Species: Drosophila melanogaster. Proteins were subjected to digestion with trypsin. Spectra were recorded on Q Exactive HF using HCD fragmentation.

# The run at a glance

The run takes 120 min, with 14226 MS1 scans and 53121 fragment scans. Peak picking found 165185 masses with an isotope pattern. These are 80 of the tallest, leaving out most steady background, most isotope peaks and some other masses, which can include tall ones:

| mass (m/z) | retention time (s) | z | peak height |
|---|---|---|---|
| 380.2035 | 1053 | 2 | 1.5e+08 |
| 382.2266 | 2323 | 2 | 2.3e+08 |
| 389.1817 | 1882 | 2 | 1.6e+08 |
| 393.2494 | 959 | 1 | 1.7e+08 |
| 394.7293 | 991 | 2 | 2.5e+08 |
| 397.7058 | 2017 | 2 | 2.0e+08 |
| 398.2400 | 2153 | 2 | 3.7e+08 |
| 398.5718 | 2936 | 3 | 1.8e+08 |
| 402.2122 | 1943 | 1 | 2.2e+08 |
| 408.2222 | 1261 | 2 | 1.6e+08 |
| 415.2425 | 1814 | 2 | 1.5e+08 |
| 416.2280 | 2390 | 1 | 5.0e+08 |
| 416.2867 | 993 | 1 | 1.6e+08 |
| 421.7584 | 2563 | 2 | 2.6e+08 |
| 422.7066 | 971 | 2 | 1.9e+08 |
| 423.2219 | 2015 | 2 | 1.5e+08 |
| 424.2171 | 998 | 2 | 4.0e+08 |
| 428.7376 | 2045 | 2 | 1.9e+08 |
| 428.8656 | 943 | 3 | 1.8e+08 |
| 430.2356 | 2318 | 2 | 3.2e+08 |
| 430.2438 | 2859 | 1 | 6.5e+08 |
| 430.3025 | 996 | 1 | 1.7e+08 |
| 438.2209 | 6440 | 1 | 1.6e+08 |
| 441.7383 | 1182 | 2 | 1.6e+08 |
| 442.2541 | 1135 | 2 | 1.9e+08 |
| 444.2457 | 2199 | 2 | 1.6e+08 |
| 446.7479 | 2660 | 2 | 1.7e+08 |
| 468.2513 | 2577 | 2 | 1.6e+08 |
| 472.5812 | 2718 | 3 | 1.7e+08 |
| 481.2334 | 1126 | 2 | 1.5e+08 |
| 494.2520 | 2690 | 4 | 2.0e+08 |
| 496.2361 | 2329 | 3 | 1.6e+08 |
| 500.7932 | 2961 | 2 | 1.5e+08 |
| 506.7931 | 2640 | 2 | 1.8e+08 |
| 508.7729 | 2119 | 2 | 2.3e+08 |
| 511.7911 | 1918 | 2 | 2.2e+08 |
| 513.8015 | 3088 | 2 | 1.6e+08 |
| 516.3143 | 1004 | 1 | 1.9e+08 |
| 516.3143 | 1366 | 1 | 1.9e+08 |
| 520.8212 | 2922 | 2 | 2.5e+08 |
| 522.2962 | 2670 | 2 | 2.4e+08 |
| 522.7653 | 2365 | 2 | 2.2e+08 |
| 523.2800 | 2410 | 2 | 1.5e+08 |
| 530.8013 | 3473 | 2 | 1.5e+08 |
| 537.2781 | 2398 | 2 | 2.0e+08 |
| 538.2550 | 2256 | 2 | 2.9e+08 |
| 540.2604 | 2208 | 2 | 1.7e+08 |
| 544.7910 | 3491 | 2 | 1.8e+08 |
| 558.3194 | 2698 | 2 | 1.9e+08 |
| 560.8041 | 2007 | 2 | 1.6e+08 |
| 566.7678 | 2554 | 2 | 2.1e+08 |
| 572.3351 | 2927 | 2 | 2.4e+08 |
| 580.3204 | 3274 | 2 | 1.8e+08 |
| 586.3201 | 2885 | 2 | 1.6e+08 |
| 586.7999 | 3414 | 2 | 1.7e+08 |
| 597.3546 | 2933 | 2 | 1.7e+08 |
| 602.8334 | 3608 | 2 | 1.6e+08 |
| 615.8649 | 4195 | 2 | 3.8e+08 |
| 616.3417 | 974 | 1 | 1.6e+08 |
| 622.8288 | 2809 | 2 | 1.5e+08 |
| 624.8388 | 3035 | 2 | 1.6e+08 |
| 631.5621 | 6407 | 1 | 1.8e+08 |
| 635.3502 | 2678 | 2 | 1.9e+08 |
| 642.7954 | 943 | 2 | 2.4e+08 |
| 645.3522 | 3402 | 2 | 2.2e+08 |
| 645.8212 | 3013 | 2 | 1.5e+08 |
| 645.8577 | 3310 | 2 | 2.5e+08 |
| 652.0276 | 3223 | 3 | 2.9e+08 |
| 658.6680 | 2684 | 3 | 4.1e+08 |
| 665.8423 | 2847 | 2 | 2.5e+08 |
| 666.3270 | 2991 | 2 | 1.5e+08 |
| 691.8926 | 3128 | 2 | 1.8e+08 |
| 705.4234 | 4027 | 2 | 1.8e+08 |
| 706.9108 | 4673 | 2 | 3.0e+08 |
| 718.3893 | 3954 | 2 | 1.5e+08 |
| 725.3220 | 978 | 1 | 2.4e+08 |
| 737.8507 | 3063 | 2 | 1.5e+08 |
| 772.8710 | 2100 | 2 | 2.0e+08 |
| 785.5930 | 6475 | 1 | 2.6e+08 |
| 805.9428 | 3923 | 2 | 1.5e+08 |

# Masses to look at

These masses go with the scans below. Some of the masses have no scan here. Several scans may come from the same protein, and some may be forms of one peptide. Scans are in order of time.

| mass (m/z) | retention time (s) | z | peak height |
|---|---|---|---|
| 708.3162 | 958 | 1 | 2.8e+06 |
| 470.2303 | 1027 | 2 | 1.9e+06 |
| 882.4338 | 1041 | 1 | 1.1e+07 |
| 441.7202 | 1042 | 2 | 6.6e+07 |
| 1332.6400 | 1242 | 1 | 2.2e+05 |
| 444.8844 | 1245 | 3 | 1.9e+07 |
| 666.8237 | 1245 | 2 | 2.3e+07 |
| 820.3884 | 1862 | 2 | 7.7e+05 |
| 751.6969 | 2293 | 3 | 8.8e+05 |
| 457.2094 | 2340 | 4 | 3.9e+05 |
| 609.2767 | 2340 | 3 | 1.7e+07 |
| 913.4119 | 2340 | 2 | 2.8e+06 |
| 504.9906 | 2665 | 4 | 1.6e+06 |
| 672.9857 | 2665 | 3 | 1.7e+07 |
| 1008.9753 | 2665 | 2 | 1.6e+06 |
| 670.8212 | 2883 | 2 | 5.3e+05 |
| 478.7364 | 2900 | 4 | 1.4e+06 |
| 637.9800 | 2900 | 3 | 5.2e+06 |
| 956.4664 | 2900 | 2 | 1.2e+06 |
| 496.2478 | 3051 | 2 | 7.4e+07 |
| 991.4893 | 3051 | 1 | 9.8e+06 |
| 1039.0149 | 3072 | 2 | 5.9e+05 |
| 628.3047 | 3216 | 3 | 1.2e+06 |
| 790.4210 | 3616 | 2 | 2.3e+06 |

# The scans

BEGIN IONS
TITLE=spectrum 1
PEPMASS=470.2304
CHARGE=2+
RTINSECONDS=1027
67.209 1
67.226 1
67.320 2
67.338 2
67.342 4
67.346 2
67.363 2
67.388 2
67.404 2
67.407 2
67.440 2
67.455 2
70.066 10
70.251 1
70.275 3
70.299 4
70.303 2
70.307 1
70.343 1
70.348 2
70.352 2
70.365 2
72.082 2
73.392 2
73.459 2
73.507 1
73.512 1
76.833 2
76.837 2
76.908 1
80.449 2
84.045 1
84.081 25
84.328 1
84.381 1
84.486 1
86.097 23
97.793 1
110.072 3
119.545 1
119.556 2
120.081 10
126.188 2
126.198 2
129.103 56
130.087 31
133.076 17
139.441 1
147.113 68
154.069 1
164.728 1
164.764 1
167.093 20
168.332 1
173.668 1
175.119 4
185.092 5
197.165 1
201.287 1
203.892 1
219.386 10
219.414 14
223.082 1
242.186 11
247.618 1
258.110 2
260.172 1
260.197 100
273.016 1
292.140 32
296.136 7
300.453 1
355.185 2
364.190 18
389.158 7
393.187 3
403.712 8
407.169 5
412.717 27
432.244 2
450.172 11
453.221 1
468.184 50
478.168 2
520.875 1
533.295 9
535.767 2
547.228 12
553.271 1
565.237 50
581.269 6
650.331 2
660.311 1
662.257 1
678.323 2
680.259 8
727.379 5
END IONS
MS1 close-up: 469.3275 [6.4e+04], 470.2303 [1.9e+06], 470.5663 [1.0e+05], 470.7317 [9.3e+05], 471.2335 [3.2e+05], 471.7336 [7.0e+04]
Fragment assignments:
ion	m/z
y1 +K	147.113
y2 +I	260.197
y4 +GD	432.244
y5 +T	533.295
y6 +H[Carbamidomethyl]	727.379
y6²⁺	364.190
y7²⁺ +P	412.717
b3 +DPH[Carbamidomethyl]	407.169
b5 +TG	565.237
b6 +D	680.259
y1-H2O	129.103
y1-NH3	130.087
y2-H2O	242.186
y6-H2O²⁺	355.185
y7-H2O²⁺	403.712
b3-H2O	389.158
b5-H2O	547.228
b6-H2O	662.257
a2	185.092
int PH[Carbamidomethyl]	292.140
int H[Carbamidomethyl]T	296.136
int PH[Carbamidomethyl]T	393.187
int H[Carbamidomethyl]TGD	468.184
int PH[Carbamidomethyl]TGDI	678.323
immonium P	70.066
immonium K-NH3	84.081
immonium L/I	86.097
immonium H	110.072
Match: DPH[Carbamidomethyl]TGDIK (prob. 75%); else none of these (prob. 25%)
From: GEO11286p1 (CG7072, Q5U126), if the peptide is right

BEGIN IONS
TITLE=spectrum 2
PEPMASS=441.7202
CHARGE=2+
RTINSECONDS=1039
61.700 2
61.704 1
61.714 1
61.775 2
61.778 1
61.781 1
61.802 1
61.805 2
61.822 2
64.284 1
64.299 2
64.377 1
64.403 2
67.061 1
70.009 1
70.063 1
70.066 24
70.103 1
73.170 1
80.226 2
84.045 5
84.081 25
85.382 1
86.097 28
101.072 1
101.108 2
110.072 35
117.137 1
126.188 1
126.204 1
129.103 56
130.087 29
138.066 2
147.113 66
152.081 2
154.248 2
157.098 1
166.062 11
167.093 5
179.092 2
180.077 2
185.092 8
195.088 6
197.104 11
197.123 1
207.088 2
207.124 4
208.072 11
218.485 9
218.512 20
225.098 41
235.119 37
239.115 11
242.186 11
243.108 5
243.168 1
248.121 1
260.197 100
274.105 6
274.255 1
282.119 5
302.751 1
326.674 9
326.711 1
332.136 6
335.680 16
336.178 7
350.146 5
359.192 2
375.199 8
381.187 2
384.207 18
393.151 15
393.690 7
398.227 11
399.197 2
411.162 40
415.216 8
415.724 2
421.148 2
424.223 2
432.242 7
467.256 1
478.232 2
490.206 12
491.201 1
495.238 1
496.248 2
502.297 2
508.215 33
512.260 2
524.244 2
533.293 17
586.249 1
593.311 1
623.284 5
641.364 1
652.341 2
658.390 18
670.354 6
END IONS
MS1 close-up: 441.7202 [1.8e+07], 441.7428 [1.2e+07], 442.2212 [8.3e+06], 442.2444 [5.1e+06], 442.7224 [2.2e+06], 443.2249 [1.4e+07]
Fragment assignments:
ion	m/z
y1 +K	147.113
y2 +I	260.197
y4 +GD	432.242
y5 +T	533.293
y6 +H	670.354
y6²⁺	335.680
y7²⁺ +P	384.207
b3 +DPH	350.146
b5 +TG	508.215
y1-H2O	129.103
y1-NH3	130.087
y2-H2O	242.186
y2-NH3	243.168
y4-NH3	415.216
y6-H2O	652.341
y6-H2O²⁺	326.674
y7-H2O²⁺	375.199
b3-H2O	332.136
b5-H2O	490.206
a2	185.092
int PH-CO	207.124
int PH	235.119
int HT	239.115
int TGD	274.105
int HTGD	411.162
immonium P	70.066
immonium K-NH3	84.081
immonium L/I	86.097
immonium K	101.108
immonium H	110.072
Match: DPHTGDIK (prob. 99%)
From: GEO11286p1 (CG7072, Q5U126)

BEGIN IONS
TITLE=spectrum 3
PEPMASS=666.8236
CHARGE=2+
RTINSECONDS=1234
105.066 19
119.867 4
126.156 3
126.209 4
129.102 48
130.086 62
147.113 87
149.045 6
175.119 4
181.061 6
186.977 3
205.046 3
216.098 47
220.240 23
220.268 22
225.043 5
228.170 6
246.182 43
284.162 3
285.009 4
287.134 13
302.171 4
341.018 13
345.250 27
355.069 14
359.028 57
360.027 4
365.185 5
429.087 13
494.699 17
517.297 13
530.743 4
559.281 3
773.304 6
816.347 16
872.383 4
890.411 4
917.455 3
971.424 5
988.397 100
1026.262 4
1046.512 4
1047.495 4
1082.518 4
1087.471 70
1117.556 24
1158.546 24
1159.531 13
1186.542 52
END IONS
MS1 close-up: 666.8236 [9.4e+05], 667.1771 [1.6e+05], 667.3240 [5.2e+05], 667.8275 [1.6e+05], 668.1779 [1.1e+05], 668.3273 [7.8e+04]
Fragment assignments:
ion	m/z
y1 +K	147.113
y2 +V	246.182
y3 +V	345.250
y5 +GD	517.297
y8 +ERD	917.455
y9 +E	1046.512
y10 +A	1117.556
y10²⁺	559.281
b2 +SQ	216.098
b3 +A	287.134
b7	816.347
b9 +GD	988.397
b9²⁺	494.699
b10 +V	1087.471
b11 +V	1186.542
y1-H2O	129.102
y1-NH3	130.086
y2-H2O	228.170
a11	1158.546
Match: SQAEERDGDVVK (prob. 98%)
From: GEO11286p1 (CG7072, Q5U126)

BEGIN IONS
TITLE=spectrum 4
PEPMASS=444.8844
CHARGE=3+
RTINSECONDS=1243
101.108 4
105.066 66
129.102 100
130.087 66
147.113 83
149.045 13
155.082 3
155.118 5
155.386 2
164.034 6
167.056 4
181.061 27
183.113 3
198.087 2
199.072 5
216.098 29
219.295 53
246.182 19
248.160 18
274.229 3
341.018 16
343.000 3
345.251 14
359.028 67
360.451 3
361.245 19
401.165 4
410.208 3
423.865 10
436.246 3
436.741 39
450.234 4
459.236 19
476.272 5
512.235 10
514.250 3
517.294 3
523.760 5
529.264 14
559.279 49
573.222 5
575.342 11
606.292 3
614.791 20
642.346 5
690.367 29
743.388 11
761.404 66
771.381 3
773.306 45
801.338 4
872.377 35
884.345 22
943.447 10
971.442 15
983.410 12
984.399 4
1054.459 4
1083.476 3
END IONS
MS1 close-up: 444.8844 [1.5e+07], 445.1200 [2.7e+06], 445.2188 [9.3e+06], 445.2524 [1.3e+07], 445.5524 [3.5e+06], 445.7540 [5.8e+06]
Same neutral mass as scan 3, in a different charge state and at about the same time. The peaks in common include that scan's b2, y1, y2, y3, y5 and y10²⁺.
Fragment assignments:
ion	m/z
y1 +K	147.113
y2 +V	246.182
y3 +V	345.251
y5 +GD	517.294
y8²⁺ +ERD	459.236
y9²⁺ +E	523.760
y10²⁺ +A	559.279
b2 +SQ	216.098
y1-H2O	129.102
y1-NH3	130.087
y8-H2O²⁺	450.234
y11-NH3²⁺	614.791
b2-H2O	198.087
b2-NH3	199.072
immonium K	101.108
Match: SQAEERDGDVVK (prob. 99%)
From: GEO11286p1 (CG7072, Q5U126)
Likely also present: KADVDLTK, charge 2, m/z 445.25; its peaks: y2 248.160, y3 361.245, y4 476.272, b5 529.264, y5 575.342, b6 642.346, y6 690.367, y7 761.404

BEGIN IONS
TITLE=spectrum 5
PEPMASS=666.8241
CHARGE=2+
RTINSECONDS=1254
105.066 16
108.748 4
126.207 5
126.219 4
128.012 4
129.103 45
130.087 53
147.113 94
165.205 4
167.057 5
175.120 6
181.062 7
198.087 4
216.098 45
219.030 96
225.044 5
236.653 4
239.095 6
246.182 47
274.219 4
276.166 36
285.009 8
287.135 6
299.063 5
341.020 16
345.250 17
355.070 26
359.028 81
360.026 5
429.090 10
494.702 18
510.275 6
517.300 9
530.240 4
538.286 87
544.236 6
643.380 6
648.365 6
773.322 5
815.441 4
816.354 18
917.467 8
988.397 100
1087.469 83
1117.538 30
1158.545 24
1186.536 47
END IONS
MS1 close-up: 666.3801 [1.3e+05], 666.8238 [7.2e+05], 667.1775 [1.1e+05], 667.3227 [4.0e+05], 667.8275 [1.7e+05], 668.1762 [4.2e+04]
Same precursor as scan 3 and at about the same time. The peaks in common include scan 3's b9²⁺, b10, b11, y1, y2, y3, y5 and y8.
Fragment assignments:
ion	m/z
y1 +K	147.113
y2 +V	246.182
y3 +V	345.250
y5 +GD	517.300
y8 +ERD	917.467
b2 +SQ	216.098
b3 +A	287.135
b7	816.354
b9 +GD	988.397
b9²⁺	494.702
b10 +V	1087.469
b10²⁺	544.236
b11 +V	1186.536
y1-H2O	129.103
y1-NH3	130.087
b2-H2O	198.087
a11	1158.545
Match: SQAEERDGDVVK (prob. 98%)
From: GEO11286p1 (CG7072, Q5U126)

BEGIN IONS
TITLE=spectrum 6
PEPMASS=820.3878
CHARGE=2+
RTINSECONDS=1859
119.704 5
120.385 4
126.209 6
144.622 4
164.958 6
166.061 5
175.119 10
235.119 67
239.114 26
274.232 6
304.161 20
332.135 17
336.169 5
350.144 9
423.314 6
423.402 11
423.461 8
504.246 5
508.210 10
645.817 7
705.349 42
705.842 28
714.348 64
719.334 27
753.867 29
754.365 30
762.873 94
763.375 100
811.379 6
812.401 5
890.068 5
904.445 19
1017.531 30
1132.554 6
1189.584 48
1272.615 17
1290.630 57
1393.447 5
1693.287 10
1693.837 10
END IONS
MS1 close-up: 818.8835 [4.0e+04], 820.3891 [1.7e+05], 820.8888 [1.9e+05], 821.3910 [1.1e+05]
Relative to scan 2, the neutral mass is about 757.34 Da heavier. Shared peaks include scan 2's b3 and b5. Shifted by that mass, divided by the ion's charge: scan 2's y1 to 904.445 (y7 here), y2 to 1017.531 (y8 here), y4 to 1189.584 (y10 here), y5 to 1290.630 (y11 here), y6²⁺ to 714.348 (y12²⁺ here).
Fragment assignments:
ion	m/z
y1 +R	175.119
y2 +E	304.161
y4 +AE	504.246
y6 +SQ	719.334
y7 +K[Carbamidomethyl]	904.445
y8 +I	1017.531
y9 +D	1132.554
y10 +G	1189.584
y11 +T	1290.630
y11²⁺	645.817
y12²⁺ +H	714.348
y13²⁺ +P	762.873
b3 +DPH	350.144
b5 +TG	508.210
y11-H2O	1272.615
y12-H2O²⁺	705.349
y12-NH3²⁺	705.842
y13-H2O²⁺	753.867
y13-NH3²⁺	754.365
b3-H2O	332.135
precursor-H2O²⁺	811.379
int PH	235.119
int HT	239.114
y13²⁺ 13C	763.375
Match: DPHTGDIK[Carbamidomethyl]SQAEER (prob. 90%)
From: GEO11286p1 (CG7072, Q5U126)

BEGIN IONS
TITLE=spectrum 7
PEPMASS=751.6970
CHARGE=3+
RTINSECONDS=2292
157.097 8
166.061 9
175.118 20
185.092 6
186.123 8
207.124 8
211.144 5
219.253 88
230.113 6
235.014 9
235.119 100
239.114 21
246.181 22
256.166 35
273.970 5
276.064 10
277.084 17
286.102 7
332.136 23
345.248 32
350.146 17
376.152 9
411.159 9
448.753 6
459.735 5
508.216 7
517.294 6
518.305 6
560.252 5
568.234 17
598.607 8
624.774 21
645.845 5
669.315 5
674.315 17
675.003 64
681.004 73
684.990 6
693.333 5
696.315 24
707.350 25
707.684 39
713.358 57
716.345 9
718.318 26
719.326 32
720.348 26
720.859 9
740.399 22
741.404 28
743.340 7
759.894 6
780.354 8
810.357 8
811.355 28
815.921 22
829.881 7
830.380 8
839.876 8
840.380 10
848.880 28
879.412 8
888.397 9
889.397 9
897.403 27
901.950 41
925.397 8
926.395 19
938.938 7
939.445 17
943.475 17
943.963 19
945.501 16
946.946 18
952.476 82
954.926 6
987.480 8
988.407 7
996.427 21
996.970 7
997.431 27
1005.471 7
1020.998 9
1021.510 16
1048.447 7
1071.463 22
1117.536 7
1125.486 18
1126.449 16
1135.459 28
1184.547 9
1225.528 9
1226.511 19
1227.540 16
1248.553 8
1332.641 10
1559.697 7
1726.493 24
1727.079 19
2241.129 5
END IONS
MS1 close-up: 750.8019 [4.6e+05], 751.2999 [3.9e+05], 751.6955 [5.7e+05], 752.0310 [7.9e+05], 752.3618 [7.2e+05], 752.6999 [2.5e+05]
Against scan 6, the neutral mass is about 613.31 Da heavier. Shared peaks include scan 6's b3 and b5. Moved by the same mass, divided by the ion's charge: scan 6's y4 to 1117.536 (y10 here), y6 to 1332.641 (y12 here), y11²⁺ to 952.476 (y17²⁺ here), y12²⁺ to 1020.998 (y18²⁺ here).
Fragment assignments:
ion	m/z
y2 +VK	246.181
y3 +V	345.248
y5 +GD	517.294
y10	1117.536
y12 +SQ	1332.641
y14²⁺ +IK[Carbamidomethyl]	815.921
y16²⁺ +GD	901.950
y17²⁺ +T	952.476
y18²⁺ +H	1020.998
y18³⁺	681.004
y19³⁺ +P	713.358
b3 +DPH	350.146
b5 +TG	508.216
b16²⁺	897.403
b17²⁺ +D	954.926
y17-H2O²⁺	943.475
y17-NH3²⁺	943.963
b3-H2O	332.136
b7-H2O	718.318
b10-NH3²⁺	560.252
b16-H2O²⁺	888.397
a2	185.092
int HTGD	411.159
Match: DPHTGDIK[Carbamidomethyl]SQAEERDGDVVK (prob. 75%); else none of these (prob. 25%)
From: GEO11286p1 (CG7072, Q5U126), if the peptide is right

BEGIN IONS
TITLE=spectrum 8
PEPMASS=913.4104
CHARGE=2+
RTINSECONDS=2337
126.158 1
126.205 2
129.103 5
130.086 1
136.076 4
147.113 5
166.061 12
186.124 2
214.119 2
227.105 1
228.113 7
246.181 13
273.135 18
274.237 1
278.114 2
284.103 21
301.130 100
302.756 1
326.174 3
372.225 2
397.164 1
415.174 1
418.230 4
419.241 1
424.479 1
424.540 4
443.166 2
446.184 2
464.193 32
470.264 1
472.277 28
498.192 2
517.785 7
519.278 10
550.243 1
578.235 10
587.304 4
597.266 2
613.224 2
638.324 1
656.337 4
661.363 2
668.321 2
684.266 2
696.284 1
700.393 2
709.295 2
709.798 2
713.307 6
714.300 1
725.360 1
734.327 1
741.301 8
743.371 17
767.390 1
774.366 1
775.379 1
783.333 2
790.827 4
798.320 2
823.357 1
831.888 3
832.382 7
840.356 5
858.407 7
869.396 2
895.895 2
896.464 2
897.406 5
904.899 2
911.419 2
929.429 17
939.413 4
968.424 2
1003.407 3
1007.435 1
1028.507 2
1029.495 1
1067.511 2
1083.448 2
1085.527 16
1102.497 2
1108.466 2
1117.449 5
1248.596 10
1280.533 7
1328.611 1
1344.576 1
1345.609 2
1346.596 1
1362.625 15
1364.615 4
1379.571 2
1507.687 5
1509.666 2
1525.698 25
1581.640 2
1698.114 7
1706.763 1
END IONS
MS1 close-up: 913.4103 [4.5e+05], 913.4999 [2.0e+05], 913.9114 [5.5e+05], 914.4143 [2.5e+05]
Fragment assignments:
ion	m/z
y1 +K	147.113
y2 +V	246.181
y4 +GD	418.230
y5 +T	519.278
y6 +H	656.337
y7 +S	743.371
y8 +D	858.407
y9 +A	929.429
y10 +V	1028.507
y11 +G	1085.527
y12 +Y	1248.596
y13 +N	1362.625
y14 +Y	1525.698
y15²⁺ +H	831.888
b2 +YH	301.130
b3 +Y	464.193
b4 +N	578.235
b5 +Y	741.301
b6 +G	798.320
b7 +V	897.406
b8 +A	968.424
b9 +D	1083.448
b14²⁺	790.827
b15²⁺ +V	840.356
y1-H2O	129.103
y1-NH3	130.086
y6-H2O	638.324
y7-H2O	725.360
y9-H2O	911.419
y11-H2O	1067.511
y13-NH3	1345.609
y14-H2O	1507.687
y15-NH3²⁺	823.357
b3-H2O	446.184
b12-NH3²⁺	696.284
a2	273.135
a4	550.243
a5	713.307
a7	869.396
precursor-NH3²⁺	904.899
int YN	278.114
int HYN	415.174
immonium Y	136.076
Match: YHYNYGVADSHTGDVK (prob. 99%)
From: a variant or close relative of GEO11286p1 (CG7072, Q5U126)

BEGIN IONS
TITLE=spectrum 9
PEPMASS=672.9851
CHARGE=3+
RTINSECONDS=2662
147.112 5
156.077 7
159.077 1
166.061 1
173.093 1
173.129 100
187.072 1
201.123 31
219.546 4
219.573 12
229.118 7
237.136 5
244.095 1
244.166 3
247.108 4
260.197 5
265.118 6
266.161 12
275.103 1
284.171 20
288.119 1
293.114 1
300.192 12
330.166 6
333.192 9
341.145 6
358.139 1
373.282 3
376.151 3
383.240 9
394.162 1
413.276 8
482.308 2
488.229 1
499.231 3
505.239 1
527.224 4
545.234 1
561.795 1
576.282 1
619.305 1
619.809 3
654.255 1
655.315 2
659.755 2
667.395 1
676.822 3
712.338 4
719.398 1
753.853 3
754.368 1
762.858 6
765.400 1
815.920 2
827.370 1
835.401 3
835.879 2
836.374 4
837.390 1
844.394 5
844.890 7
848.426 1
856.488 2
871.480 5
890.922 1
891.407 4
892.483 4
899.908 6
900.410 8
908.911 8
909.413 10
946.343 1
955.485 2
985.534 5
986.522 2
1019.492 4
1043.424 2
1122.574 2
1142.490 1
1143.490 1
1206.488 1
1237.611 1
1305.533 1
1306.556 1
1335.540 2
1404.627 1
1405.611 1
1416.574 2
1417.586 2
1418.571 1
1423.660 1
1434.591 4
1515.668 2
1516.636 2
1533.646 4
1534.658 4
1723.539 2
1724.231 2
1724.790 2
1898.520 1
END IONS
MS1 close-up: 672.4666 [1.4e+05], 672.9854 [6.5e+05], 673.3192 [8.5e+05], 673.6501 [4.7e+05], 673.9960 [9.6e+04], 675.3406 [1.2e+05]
Fragment assignments:
ion	m/z
y1 +K	147.112
y2 +H	284.171
y3 +V	383.240
y4 +V	482.308
y6 +NA	667.395
y8 +GF	871.480
y9 +N	985.534
y10 +H	1122.574
y10²⁺	561.795
y11 +D	1237.611
y11²⁺	619.305
y12²⁺ +D	676.822
y13 +A	1423.660
y13²⁺	712.338
y14²⁺ +T	762.858
y15²⁺ +Y	844.394
y16²⁺ +E	908.911
b2 +TV	201.123
b3 +E	330.166
y2-H2O	266.161
y14-H2O²⁺	753.853
y15-H2O²⁺	835.401
y15-NH3²⁺	835.879
y16-H2O²⁺	899.908
y16-NH3²⁺	900.410
a2	173.129
int AD-CO	159.077
int TA	173.093
int AD	187.072
int VE	229.118
int VH	237.136
int YT-H2O	247.108
int YT	265.118
int EY-H2O	275.103
int TAD	288.119
int EY	293.114
int EYT-H2O	376.151
int EYT	394.162
y15-NH3²⁺ 13C	836.374
y15²⁺ 13C	844.890
y16²⁺ 13C	909.413
Match: TVEYTADDHNGFNAVVHK (prob. 99%)
From: a variant or close relative of GEO11286p1 (CG7072, Q5U126)

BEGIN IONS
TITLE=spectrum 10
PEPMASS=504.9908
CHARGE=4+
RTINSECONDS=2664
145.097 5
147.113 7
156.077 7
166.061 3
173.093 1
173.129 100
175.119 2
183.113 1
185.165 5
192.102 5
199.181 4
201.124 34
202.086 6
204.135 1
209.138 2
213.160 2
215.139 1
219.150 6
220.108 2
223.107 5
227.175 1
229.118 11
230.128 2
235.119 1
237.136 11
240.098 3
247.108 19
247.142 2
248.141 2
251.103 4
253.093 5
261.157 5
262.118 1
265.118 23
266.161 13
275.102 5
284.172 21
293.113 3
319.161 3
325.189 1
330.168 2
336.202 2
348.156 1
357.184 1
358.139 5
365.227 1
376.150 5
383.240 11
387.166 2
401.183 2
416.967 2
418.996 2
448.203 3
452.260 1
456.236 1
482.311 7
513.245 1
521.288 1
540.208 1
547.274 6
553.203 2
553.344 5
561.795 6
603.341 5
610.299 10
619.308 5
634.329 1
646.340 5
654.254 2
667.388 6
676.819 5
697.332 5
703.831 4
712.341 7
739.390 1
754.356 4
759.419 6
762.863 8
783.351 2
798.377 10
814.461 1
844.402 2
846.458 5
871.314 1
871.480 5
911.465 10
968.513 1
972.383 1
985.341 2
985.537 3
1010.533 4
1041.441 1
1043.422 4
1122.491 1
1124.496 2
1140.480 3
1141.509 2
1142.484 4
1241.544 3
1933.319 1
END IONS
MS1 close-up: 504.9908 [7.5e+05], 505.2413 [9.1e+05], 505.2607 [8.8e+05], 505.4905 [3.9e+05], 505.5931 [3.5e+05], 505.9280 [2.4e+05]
The same neutral mass as scan 9, in a different charge state and at about the same time. The peaks in common include scan 9's y6, y8, y10²⁺, y11²⁺, y12²⁺, y13²⁺, y14²⁺ and y15²⁺.
Fragment assignments:
ion	m/z
y1 +K	147.113
y2 +H	284.172
y3 +V	383.240
y4 +V	482.311
y5 +A	553.344
y6 +N	667.388
y7 +F	814.461
y8 +G	871.480
y10²⁺ +HN	561.795
y11²⁺ +D	619.308
y12²⁺ +D	676.819
y13²⁺ +A	712.341
y14²⁺ +T	762.863
y15²⁺ +Y	844.402
b2 +TV	201.124
b3 +E	330.168
y2-H2O	266.161
y11-H2O²⁺	610.299
y13-NH3²⁺	703.831
y14-NH3²⁺	754.356
b2-H2O	183.113
a2	173.129
int TA-CO	145.097
int TA	173.093
int VH-CO	209.138
int VE	229.118
int VH	237.136
int YT-H2O	247.108
int DH	253.093
int FN	262.118
int YT	265.118
int EY-H2O	275.102
int EY	293.113
int VVH	336.202
Match: TVEYTADDHNGFNAVVHK (prob. 99%)
From: a variant or close relative of GEO11286p1 (CG7072, Q5U126)

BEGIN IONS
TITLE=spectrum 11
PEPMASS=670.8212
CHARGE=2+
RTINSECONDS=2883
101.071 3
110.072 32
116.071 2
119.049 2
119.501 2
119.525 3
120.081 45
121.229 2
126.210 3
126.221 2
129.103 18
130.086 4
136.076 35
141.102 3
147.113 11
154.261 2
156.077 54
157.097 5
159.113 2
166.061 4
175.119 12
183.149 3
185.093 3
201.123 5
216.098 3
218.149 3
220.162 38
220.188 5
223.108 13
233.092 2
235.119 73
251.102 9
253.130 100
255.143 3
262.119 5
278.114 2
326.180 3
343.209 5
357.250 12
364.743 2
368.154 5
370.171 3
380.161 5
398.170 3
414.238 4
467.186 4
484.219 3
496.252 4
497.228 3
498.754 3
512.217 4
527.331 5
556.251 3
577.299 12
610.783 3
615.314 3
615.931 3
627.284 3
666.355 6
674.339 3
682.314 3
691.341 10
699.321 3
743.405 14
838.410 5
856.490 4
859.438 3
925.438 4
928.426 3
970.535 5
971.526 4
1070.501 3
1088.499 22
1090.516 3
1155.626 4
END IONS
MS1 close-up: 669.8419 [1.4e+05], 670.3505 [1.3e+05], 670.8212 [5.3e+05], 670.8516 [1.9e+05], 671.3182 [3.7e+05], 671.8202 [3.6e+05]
Fragment assignments:
ion	m/z
y1 +H	156.077
y2 +P	253.130
y3 +D	368.154
y4 +K	496.252
y6 +GI	666.355
y9 +FNY	1090.516
b2 +YS	251.102
b3 +F	398.170
b4 +N	512.217
b9	1088.499
y2-H2O	235.119
y8-H2O	925.438
b2-H2O	233.092
b3-H2O	380.161
b9-H2O	1070.501
a2	223.108
a3	370.171
a4	484.219
int FN	262.119
int NY	278.114
immonium H	110.072
immonium F	120.081
immonium Y	136.076
Match: YSFNYGIKDPH (prob. 99%)
From: GEO11286p1 (CG7072, Q5U126)

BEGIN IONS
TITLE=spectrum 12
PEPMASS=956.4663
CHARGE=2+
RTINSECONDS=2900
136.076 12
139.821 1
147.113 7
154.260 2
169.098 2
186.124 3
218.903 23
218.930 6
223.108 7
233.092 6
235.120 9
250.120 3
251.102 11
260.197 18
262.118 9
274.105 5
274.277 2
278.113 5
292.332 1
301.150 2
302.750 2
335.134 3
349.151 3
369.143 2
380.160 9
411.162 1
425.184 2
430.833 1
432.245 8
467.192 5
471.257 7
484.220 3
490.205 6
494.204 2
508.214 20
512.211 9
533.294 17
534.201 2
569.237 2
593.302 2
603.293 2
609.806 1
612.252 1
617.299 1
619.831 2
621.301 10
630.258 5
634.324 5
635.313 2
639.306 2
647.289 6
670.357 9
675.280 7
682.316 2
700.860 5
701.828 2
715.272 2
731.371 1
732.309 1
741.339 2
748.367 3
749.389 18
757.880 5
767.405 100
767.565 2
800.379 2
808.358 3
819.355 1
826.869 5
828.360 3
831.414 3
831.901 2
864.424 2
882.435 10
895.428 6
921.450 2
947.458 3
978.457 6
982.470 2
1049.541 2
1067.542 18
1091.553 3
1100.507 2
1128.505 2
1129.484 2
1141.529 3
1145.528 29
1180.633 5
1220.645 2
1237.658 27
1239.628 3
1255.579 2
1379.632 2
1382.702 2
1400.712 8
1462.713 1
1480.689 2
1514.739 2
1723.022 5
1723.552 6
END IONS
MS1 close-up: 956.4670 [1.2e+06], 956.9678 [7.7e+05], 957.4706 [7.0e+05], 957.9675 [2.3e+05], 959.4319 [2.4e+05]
Compared with scan 11, the neutral mass is about 571.29 Da heavier. The peaks in common include scan 11's b2 and b4. Moved by the same mass: that scan's y4 to 1067.542 (y9 here), y6 to 1237.658 (y11 here).
Fragment assignments:
ion	m/z
y1 +K	147.113
y2 +I	260.197
y4 +GD	432.245
y5 +T	533.294
y6 +H	670.357
y7 +P	767.405
y8 +D	882.435
y9 +K[Carbamidomethyl]	1067.542
y10 +I	1180.633
y11 +G	1237.658
y12 +Y	1400.712
y12²⁺	700.860
y13 +N	1514.739
y13²⁺	757.880
y14²⁺ +F	831.414
b2 +YS	251.102
b4 +FN	512.211
b5 +Y	675.280
b6 +G	732.309
b9 +IK[Carbamidomethyl]D	1145.528
b11 +PH	1379.632
b12 +T	1480.689
b14²⁺ +GD	826.869
y7-H2O	749.389
y8-H2O	864.424
y9-H2O	1049.541
y11-NH3	1220.645
y12-H2O	1382.702
b2-H2O	233.092
b3-H2O	380.160
b4-H2O	494.204
b6-NH3	715.272
b7-NH3	828.360
b9-NH3	1128.505
a2	223.108
a4	484.220
precursor-H2O²⁺	947.458
int PH	235.120
int NY-CO	250.120
int FN	262.118
int TGD	274.105
int NY	278.113
int K[Carbamidomethyl]D	301.150
int NYG	335.134
int SFN	349.151
int HTGD	411.162
int FNY	425.184
int GIK[Carbamidomethyl]D	471.257
int PHTGD	508.214
int PHTGDI	621.301
immonium Y	136.076
Match: YSFNYGIK[Carbamidomethyl]DPHTGDIK (prob. 90%)
From: GEO11286p1 (CG7072, Q5U126)

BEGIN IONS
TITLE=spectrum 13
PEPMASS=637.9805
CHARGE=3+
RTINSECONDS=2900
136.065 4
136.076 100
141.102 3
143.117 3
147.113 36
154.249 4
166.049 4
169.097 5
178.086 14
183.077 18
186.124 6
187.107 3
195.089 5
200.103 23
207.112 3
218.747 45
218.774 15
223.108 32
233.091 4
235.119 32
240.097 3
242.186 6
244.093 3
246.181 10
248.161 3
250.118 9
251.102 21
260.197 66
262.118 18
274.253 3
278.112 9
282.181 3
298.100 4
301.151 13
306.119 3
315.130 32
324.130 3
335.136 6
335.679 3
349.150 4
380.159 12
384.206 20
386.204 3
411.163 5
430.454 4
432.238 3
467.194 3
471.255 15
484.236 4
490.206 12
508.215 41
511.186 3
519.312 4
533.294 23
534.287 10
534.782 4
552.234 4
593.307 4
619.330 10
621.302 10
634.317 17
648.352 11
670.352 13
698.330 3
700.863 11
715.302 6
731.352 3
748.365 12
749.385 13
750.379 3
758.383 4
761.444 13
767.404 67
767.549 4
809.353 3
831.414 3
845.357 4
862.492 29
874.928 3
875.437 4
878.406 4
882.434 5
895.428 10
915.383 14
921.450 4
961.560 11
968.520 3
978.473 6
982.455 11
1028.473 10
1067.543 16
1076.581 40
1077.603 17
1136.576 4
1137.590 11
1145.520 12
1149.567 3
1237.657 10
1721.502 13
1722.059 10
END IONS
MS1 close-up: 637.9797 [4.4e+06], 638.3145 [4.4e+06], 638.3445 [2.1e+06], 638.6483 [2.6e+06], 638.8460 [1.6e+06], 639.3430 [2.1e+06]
The same neutral mass as scan 12, in a different charge state and at about the same time. The peaks in common include scan 12's y5, y6, y7, y8, y9, y11, y12²⁺ and y14²⁺.
Fragment assignments:
ion	m/z
y1 +K	147.113
y2 +I	260.197
y4 +GD	432.238
y5 +T	533.294
y6 +H	670.352
y6²⁺	335.679
y7 +P	767.404
y7²⁺	384.206
y8 +D	882.434
y9 +K[Carbamidomethyl]	1067.543
y9²⁺	534.287
y11 +GI	1237.657
y11²⁺	619.330
y12²⁺ +Y	700.863
y14²⁺ +FN	831.414
y15²⁺ +S	874.928
b2 +YS	251.102
b9	1145.520
y2-H2O	242.186
y7-H2O	749.385
y7-NH3	750.379
b2-H2O	233.091
b3-H2O	380.159
a2	223.108
int PH	235.119
int NY-CO	250.118
int FN	262.118
int NY	278.112
int K[Carbamidomethyl]D	301.151
int NYG	335.136
int SFN	349.150
int HTGD	411.163
int GIK[Carbamidomethyl]D	471.255
int PHTGD	508.215
int PHTGDI	621.302
immonium Y	136.076
y15²⁺ 13C	875.437
Match: YSFNYGIK[Carbamidomethyl]DPHTGDIK (prob. 90%)
From: GEO11286p1 (CG7072, Q5U126)

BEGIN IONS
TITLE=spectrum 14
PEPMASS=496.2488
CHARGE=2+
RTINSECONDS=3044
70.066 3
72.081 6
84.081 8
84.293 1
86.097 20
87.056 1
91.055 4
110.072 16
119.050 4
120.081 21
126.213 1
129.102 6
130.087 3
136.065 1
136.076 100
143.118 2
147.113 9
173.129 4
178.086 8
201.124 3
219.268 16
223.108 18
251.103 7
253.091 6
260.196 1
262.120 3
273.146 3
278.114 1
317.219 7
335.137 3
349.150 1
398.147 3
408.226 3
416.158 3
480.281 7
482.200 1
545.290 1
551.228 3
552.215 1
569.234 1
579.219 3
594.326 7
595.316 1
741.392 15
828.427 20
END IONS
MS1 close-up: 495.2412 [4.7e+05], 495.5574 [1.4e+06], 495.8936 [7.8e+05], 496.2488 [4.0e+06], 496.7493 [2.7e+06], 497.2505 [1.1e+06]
Against scan 12, this peptide measures about 920.44 Da lighter. The peaks in common include scan 12's b2, y1 and y2. Shifted by that mass: scan 12's y11 to 317.219 (y3 here), y12 to 480.281 (y4 here).
Fragment assignments:
ion	m/z
y1 +K	147.113
y2 +I	260.196
y3 +G	317.219
y4 +Y	480.281
y5 +N	594.326
y6 +F	741.392
y7 +S	828.427
b2 +YS	251.103
y1-H2O	129.102
y1-NH3	130.087
a2	223.108
int FN	262.120
int NY	278.114
int NYG	335.137
int SFN	349.150
int FNYG	482.200
immonium K-NH3	84.081
immonium L/I	86.097
immonium N	87.056
immonium F	120.081
immonium Y	136.076
Match: YSFNYGIK (prob. 99%)
From: GEO11286p1 (CG7072, Q5U126)

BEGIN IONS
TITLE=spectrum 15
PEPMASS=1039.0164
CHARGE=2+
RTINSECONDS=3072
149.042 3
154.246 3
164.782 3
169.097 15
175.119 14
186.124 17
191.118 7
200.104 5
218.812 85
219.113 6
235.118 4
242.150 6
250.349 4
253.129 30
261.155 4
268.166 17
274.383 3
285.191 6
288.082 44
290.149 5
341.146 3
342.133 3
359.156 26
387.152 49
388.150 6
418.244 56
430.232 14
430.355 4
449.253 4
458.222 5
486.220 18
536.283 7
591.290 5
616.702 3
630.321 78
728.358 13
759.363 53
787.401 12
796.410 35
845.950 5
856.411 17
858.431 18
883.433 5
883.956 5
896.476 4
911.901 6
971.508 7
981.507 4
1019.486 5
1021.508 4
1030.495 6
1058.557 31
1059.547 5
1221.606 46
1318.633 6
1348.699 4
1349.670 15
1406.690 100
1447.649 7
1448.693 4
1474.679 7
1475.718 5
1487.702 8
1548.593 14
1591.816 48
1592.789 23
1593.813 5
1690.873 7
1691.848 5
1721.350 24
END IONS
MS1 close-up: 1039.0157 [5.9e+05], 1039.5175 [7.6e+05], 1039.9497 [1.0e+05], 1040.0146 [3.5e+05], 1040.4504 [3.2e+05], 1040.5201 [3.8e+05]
Fragment assignments:
ion	m/z
y1 +R	175.119
y4 +GSV	418.244
y6 +PD	630.321
y7 +E	759.363
y8 +V	858.431
y9 +L	971.508
y10 +S	1058.557
y11 +Y	1221.606
y12 +Q	1349.670
y13 +G	1406.690
y14 +K[Carbamidomethyl]	1591.816
y14²⁺	796.410
y15 +V	1690.873
y15²⁺	845.950
y18²⁺ +GDV	981.507
b3 +DGD	288.082
b4 +V	387.152
b5 +V	486.220
b7 +K[Carbamidomethyl]G	728.358
b8 +Q	856.411
b9 +Y	1019.486
y14-H2O²⁺	787.401
a4	359.156
a5	458.222
precursor-NH3²⁺	1030.495
int VK[Carbamidomethyl]	285.191
int EPD	342.133
Match: DGDVVK[Carbamidomethyl]GQYSLVEPDGSVR (prob. 90%)
From: GEO11286p1 (CG7072, Q5U126)

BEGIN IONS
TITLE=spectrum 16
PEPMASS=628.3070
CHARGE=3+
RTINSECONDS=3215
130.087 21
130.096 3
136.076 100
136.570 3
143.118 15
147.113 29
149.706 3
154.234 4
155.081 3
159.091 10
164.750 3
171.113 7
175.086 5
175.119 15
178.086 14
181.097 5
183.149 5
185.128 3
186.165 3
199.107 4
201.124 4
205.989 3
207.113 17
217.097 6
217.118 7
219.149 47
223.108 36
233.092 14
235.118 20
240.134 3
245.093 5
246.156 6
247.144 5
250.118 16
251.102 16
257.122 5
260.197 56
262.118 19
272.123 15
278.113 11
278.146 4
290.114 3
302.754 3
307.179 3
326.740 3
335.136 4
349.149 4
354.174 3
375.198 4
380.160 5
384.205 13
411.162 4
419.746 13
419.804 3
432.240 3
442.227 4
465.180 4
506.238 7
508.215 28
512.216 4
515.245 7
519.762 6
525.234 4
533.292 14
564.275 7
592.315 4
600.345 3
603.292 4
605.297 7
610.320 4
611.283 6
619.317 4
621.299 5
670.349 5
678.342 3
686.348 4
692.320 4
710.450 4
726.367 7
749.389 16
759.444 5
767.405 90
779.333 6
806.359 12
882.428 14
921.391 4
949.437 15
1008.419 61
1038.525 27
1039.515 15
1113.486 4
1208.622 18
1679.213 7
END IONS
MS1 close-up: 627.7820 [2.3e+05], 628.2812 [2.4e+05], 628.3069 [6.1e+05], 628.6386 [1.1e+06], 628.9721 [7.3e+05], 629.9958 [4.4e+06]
Relative to scan 12, this peptide measures about 29.02 Da lighter. Shared peaks include that scan's b4, y1, y2, y4, y5, y6, y7 and y8. Moved by the same mass, divided by the ion's charge: that scan's y9 to 1038.525, y11 to 1208.622, y12²⁺ to 686.348.
Fragment assignments:
ion	m/z
y1 +K	147.113
y2 +I	260.197
y4 +GD	432.240
y5 +T	533.292
y6 +H	670.349
y7 +P	767.405
y7²⁺	384.205
y8 +D	882.428
y9 +K[Formyl]	1038.525
y9²⁺	519.762
y11 +GI	1208.622
y12²⁺ +Y	686.348
b2 +YS	251.102
b4 +FN	512.216
y1-NH3	130.087
y7-H2O	749.389
y7-H2O²⁺	375.198
b2-H2O	233.092
b3-H2O	380.160
a2	223.108
int GI-CO	143.118
int GI	171.113
int PH	235.118
int NY-CO	250.118
int FN	262.118
int K[Formyl]D	272.123
int NY	278.113
int NYG	335.136
int SFN	349.149
int HTGD	411.162
int GIK[Formyl]D	442.227
int K[Formyl]DPH	506.238
int PHTGD	508.215
int PHTGDI	621.299
immonium Y	136.076
Match: YSFNYGIK[Formyl]DPHTGDIK (prob. 90%)
From: GEO11286p1 (CG7072, Q5U126)

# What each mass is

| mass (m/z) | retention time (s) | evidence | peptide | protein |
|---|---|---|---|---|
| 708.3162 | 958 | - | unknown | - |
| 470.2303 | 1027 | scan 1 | DPH[Carbamidomethyl]TGDIK (uncertain) | GEO11286p1 (Q5U126), if the peptide is right |
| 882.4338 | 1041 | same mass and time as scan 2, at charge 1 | DPHTGDIK | GEO11286p1 (Q5U126) |
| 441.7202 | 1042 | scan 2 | DPHTGDIK | GEO11286p1 (Q5U126) |
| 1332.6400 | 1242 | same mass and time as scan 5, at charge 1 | SQAEERDGDVVK | GEO11286p1 (Q5U126) |
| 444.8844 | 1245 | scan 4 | SQAEERDGDVVK | GEO11286p1 (Q5U126) |
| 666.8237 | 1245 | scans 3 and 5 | SQAEERDGDVVK | GEO11286p1 (Q5U126) |
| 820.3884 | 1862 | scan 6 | DPHTGDIK[Carbamidomethyl]SQAEER | GEO11286p1 (Q5U126) |
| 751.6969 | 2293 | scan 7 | DPHTGDIK[Carbamidomethyl]SQAEERDGDVVK (uncertain) | GEO11286p1 (Q5U126), if the peptide is right |
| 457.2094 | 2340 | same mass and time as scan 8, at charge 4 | YHYNYGVADSHTGDVK | a variant or close relative of GEO11286p1 (Q5U126) |
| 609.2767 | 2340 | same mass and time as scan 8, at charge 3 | YHYNYGVADSHTGDVK | a variant or close relative of GEO11286p1 (Q5U126) |
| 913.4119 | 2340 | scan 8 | YHYNYGVADSHTGDVK | a variant or close relative of GEO11286p1 (Q5U126) |
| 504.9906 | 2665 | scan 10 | TVEYTADDHNGFNAVVHK | a variant or close relative of GEO11286p1 (Q5U126) |
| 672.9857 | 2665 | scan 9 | TVEYTADDHNGFNAVVHK | a variant or close relative of GEO11286p1 (Q5U126) |
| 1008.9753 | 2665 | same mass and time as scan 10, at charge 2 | TVEYTADDHNGFNAVVHK | a variant or close relative of GEO11286p1 (Q5U126) |
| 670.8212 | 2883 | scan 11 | YSFNYGIKDPH | GEO11286p1 (Q5U126) |
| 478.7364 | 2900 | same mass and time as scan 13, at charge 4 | YSFNYGIK[Carbamidomethyl]DPHTGDIK | GEO11286p1 (Q5U126) |
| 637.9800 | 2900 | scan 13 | YSFNYGIK[Carbamidomethyl]DPHTGDIK | GEO11286p1 (Q5U126) |
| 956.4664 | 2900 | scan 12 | YSFNYGIK[Carbamidomethyl]DPHTGDIK | GEO11286p1 (Q5U126) |
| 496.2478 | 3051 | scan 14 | YSFNYGIK | GEO11286p1 (Q5U126) |
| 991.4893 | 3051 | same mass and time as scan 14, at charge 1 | YSFNYGIK | GEO11286p1 (Q5U126) |
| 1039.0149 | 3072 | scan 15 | DGDVVK[Carbamidomethyl]GQYSLVEPDGSVR | GEO11286p1 (Q5U126) |
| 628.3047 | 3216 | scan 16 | YSFNYGIK[Formyl]DPHTGDIK | GEO11286p1 (Q5U126) |
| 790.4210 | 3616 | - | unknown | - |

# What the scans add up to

- Scans 2, 3, 4, 5, 6, 8, 9, 10, 11, 12, 13, 14, 15 and 16: 9 peptides of GEO11286p1 (CG7072, Q5U126) or of its close relatives. Scans 1 and 7 may belong here too.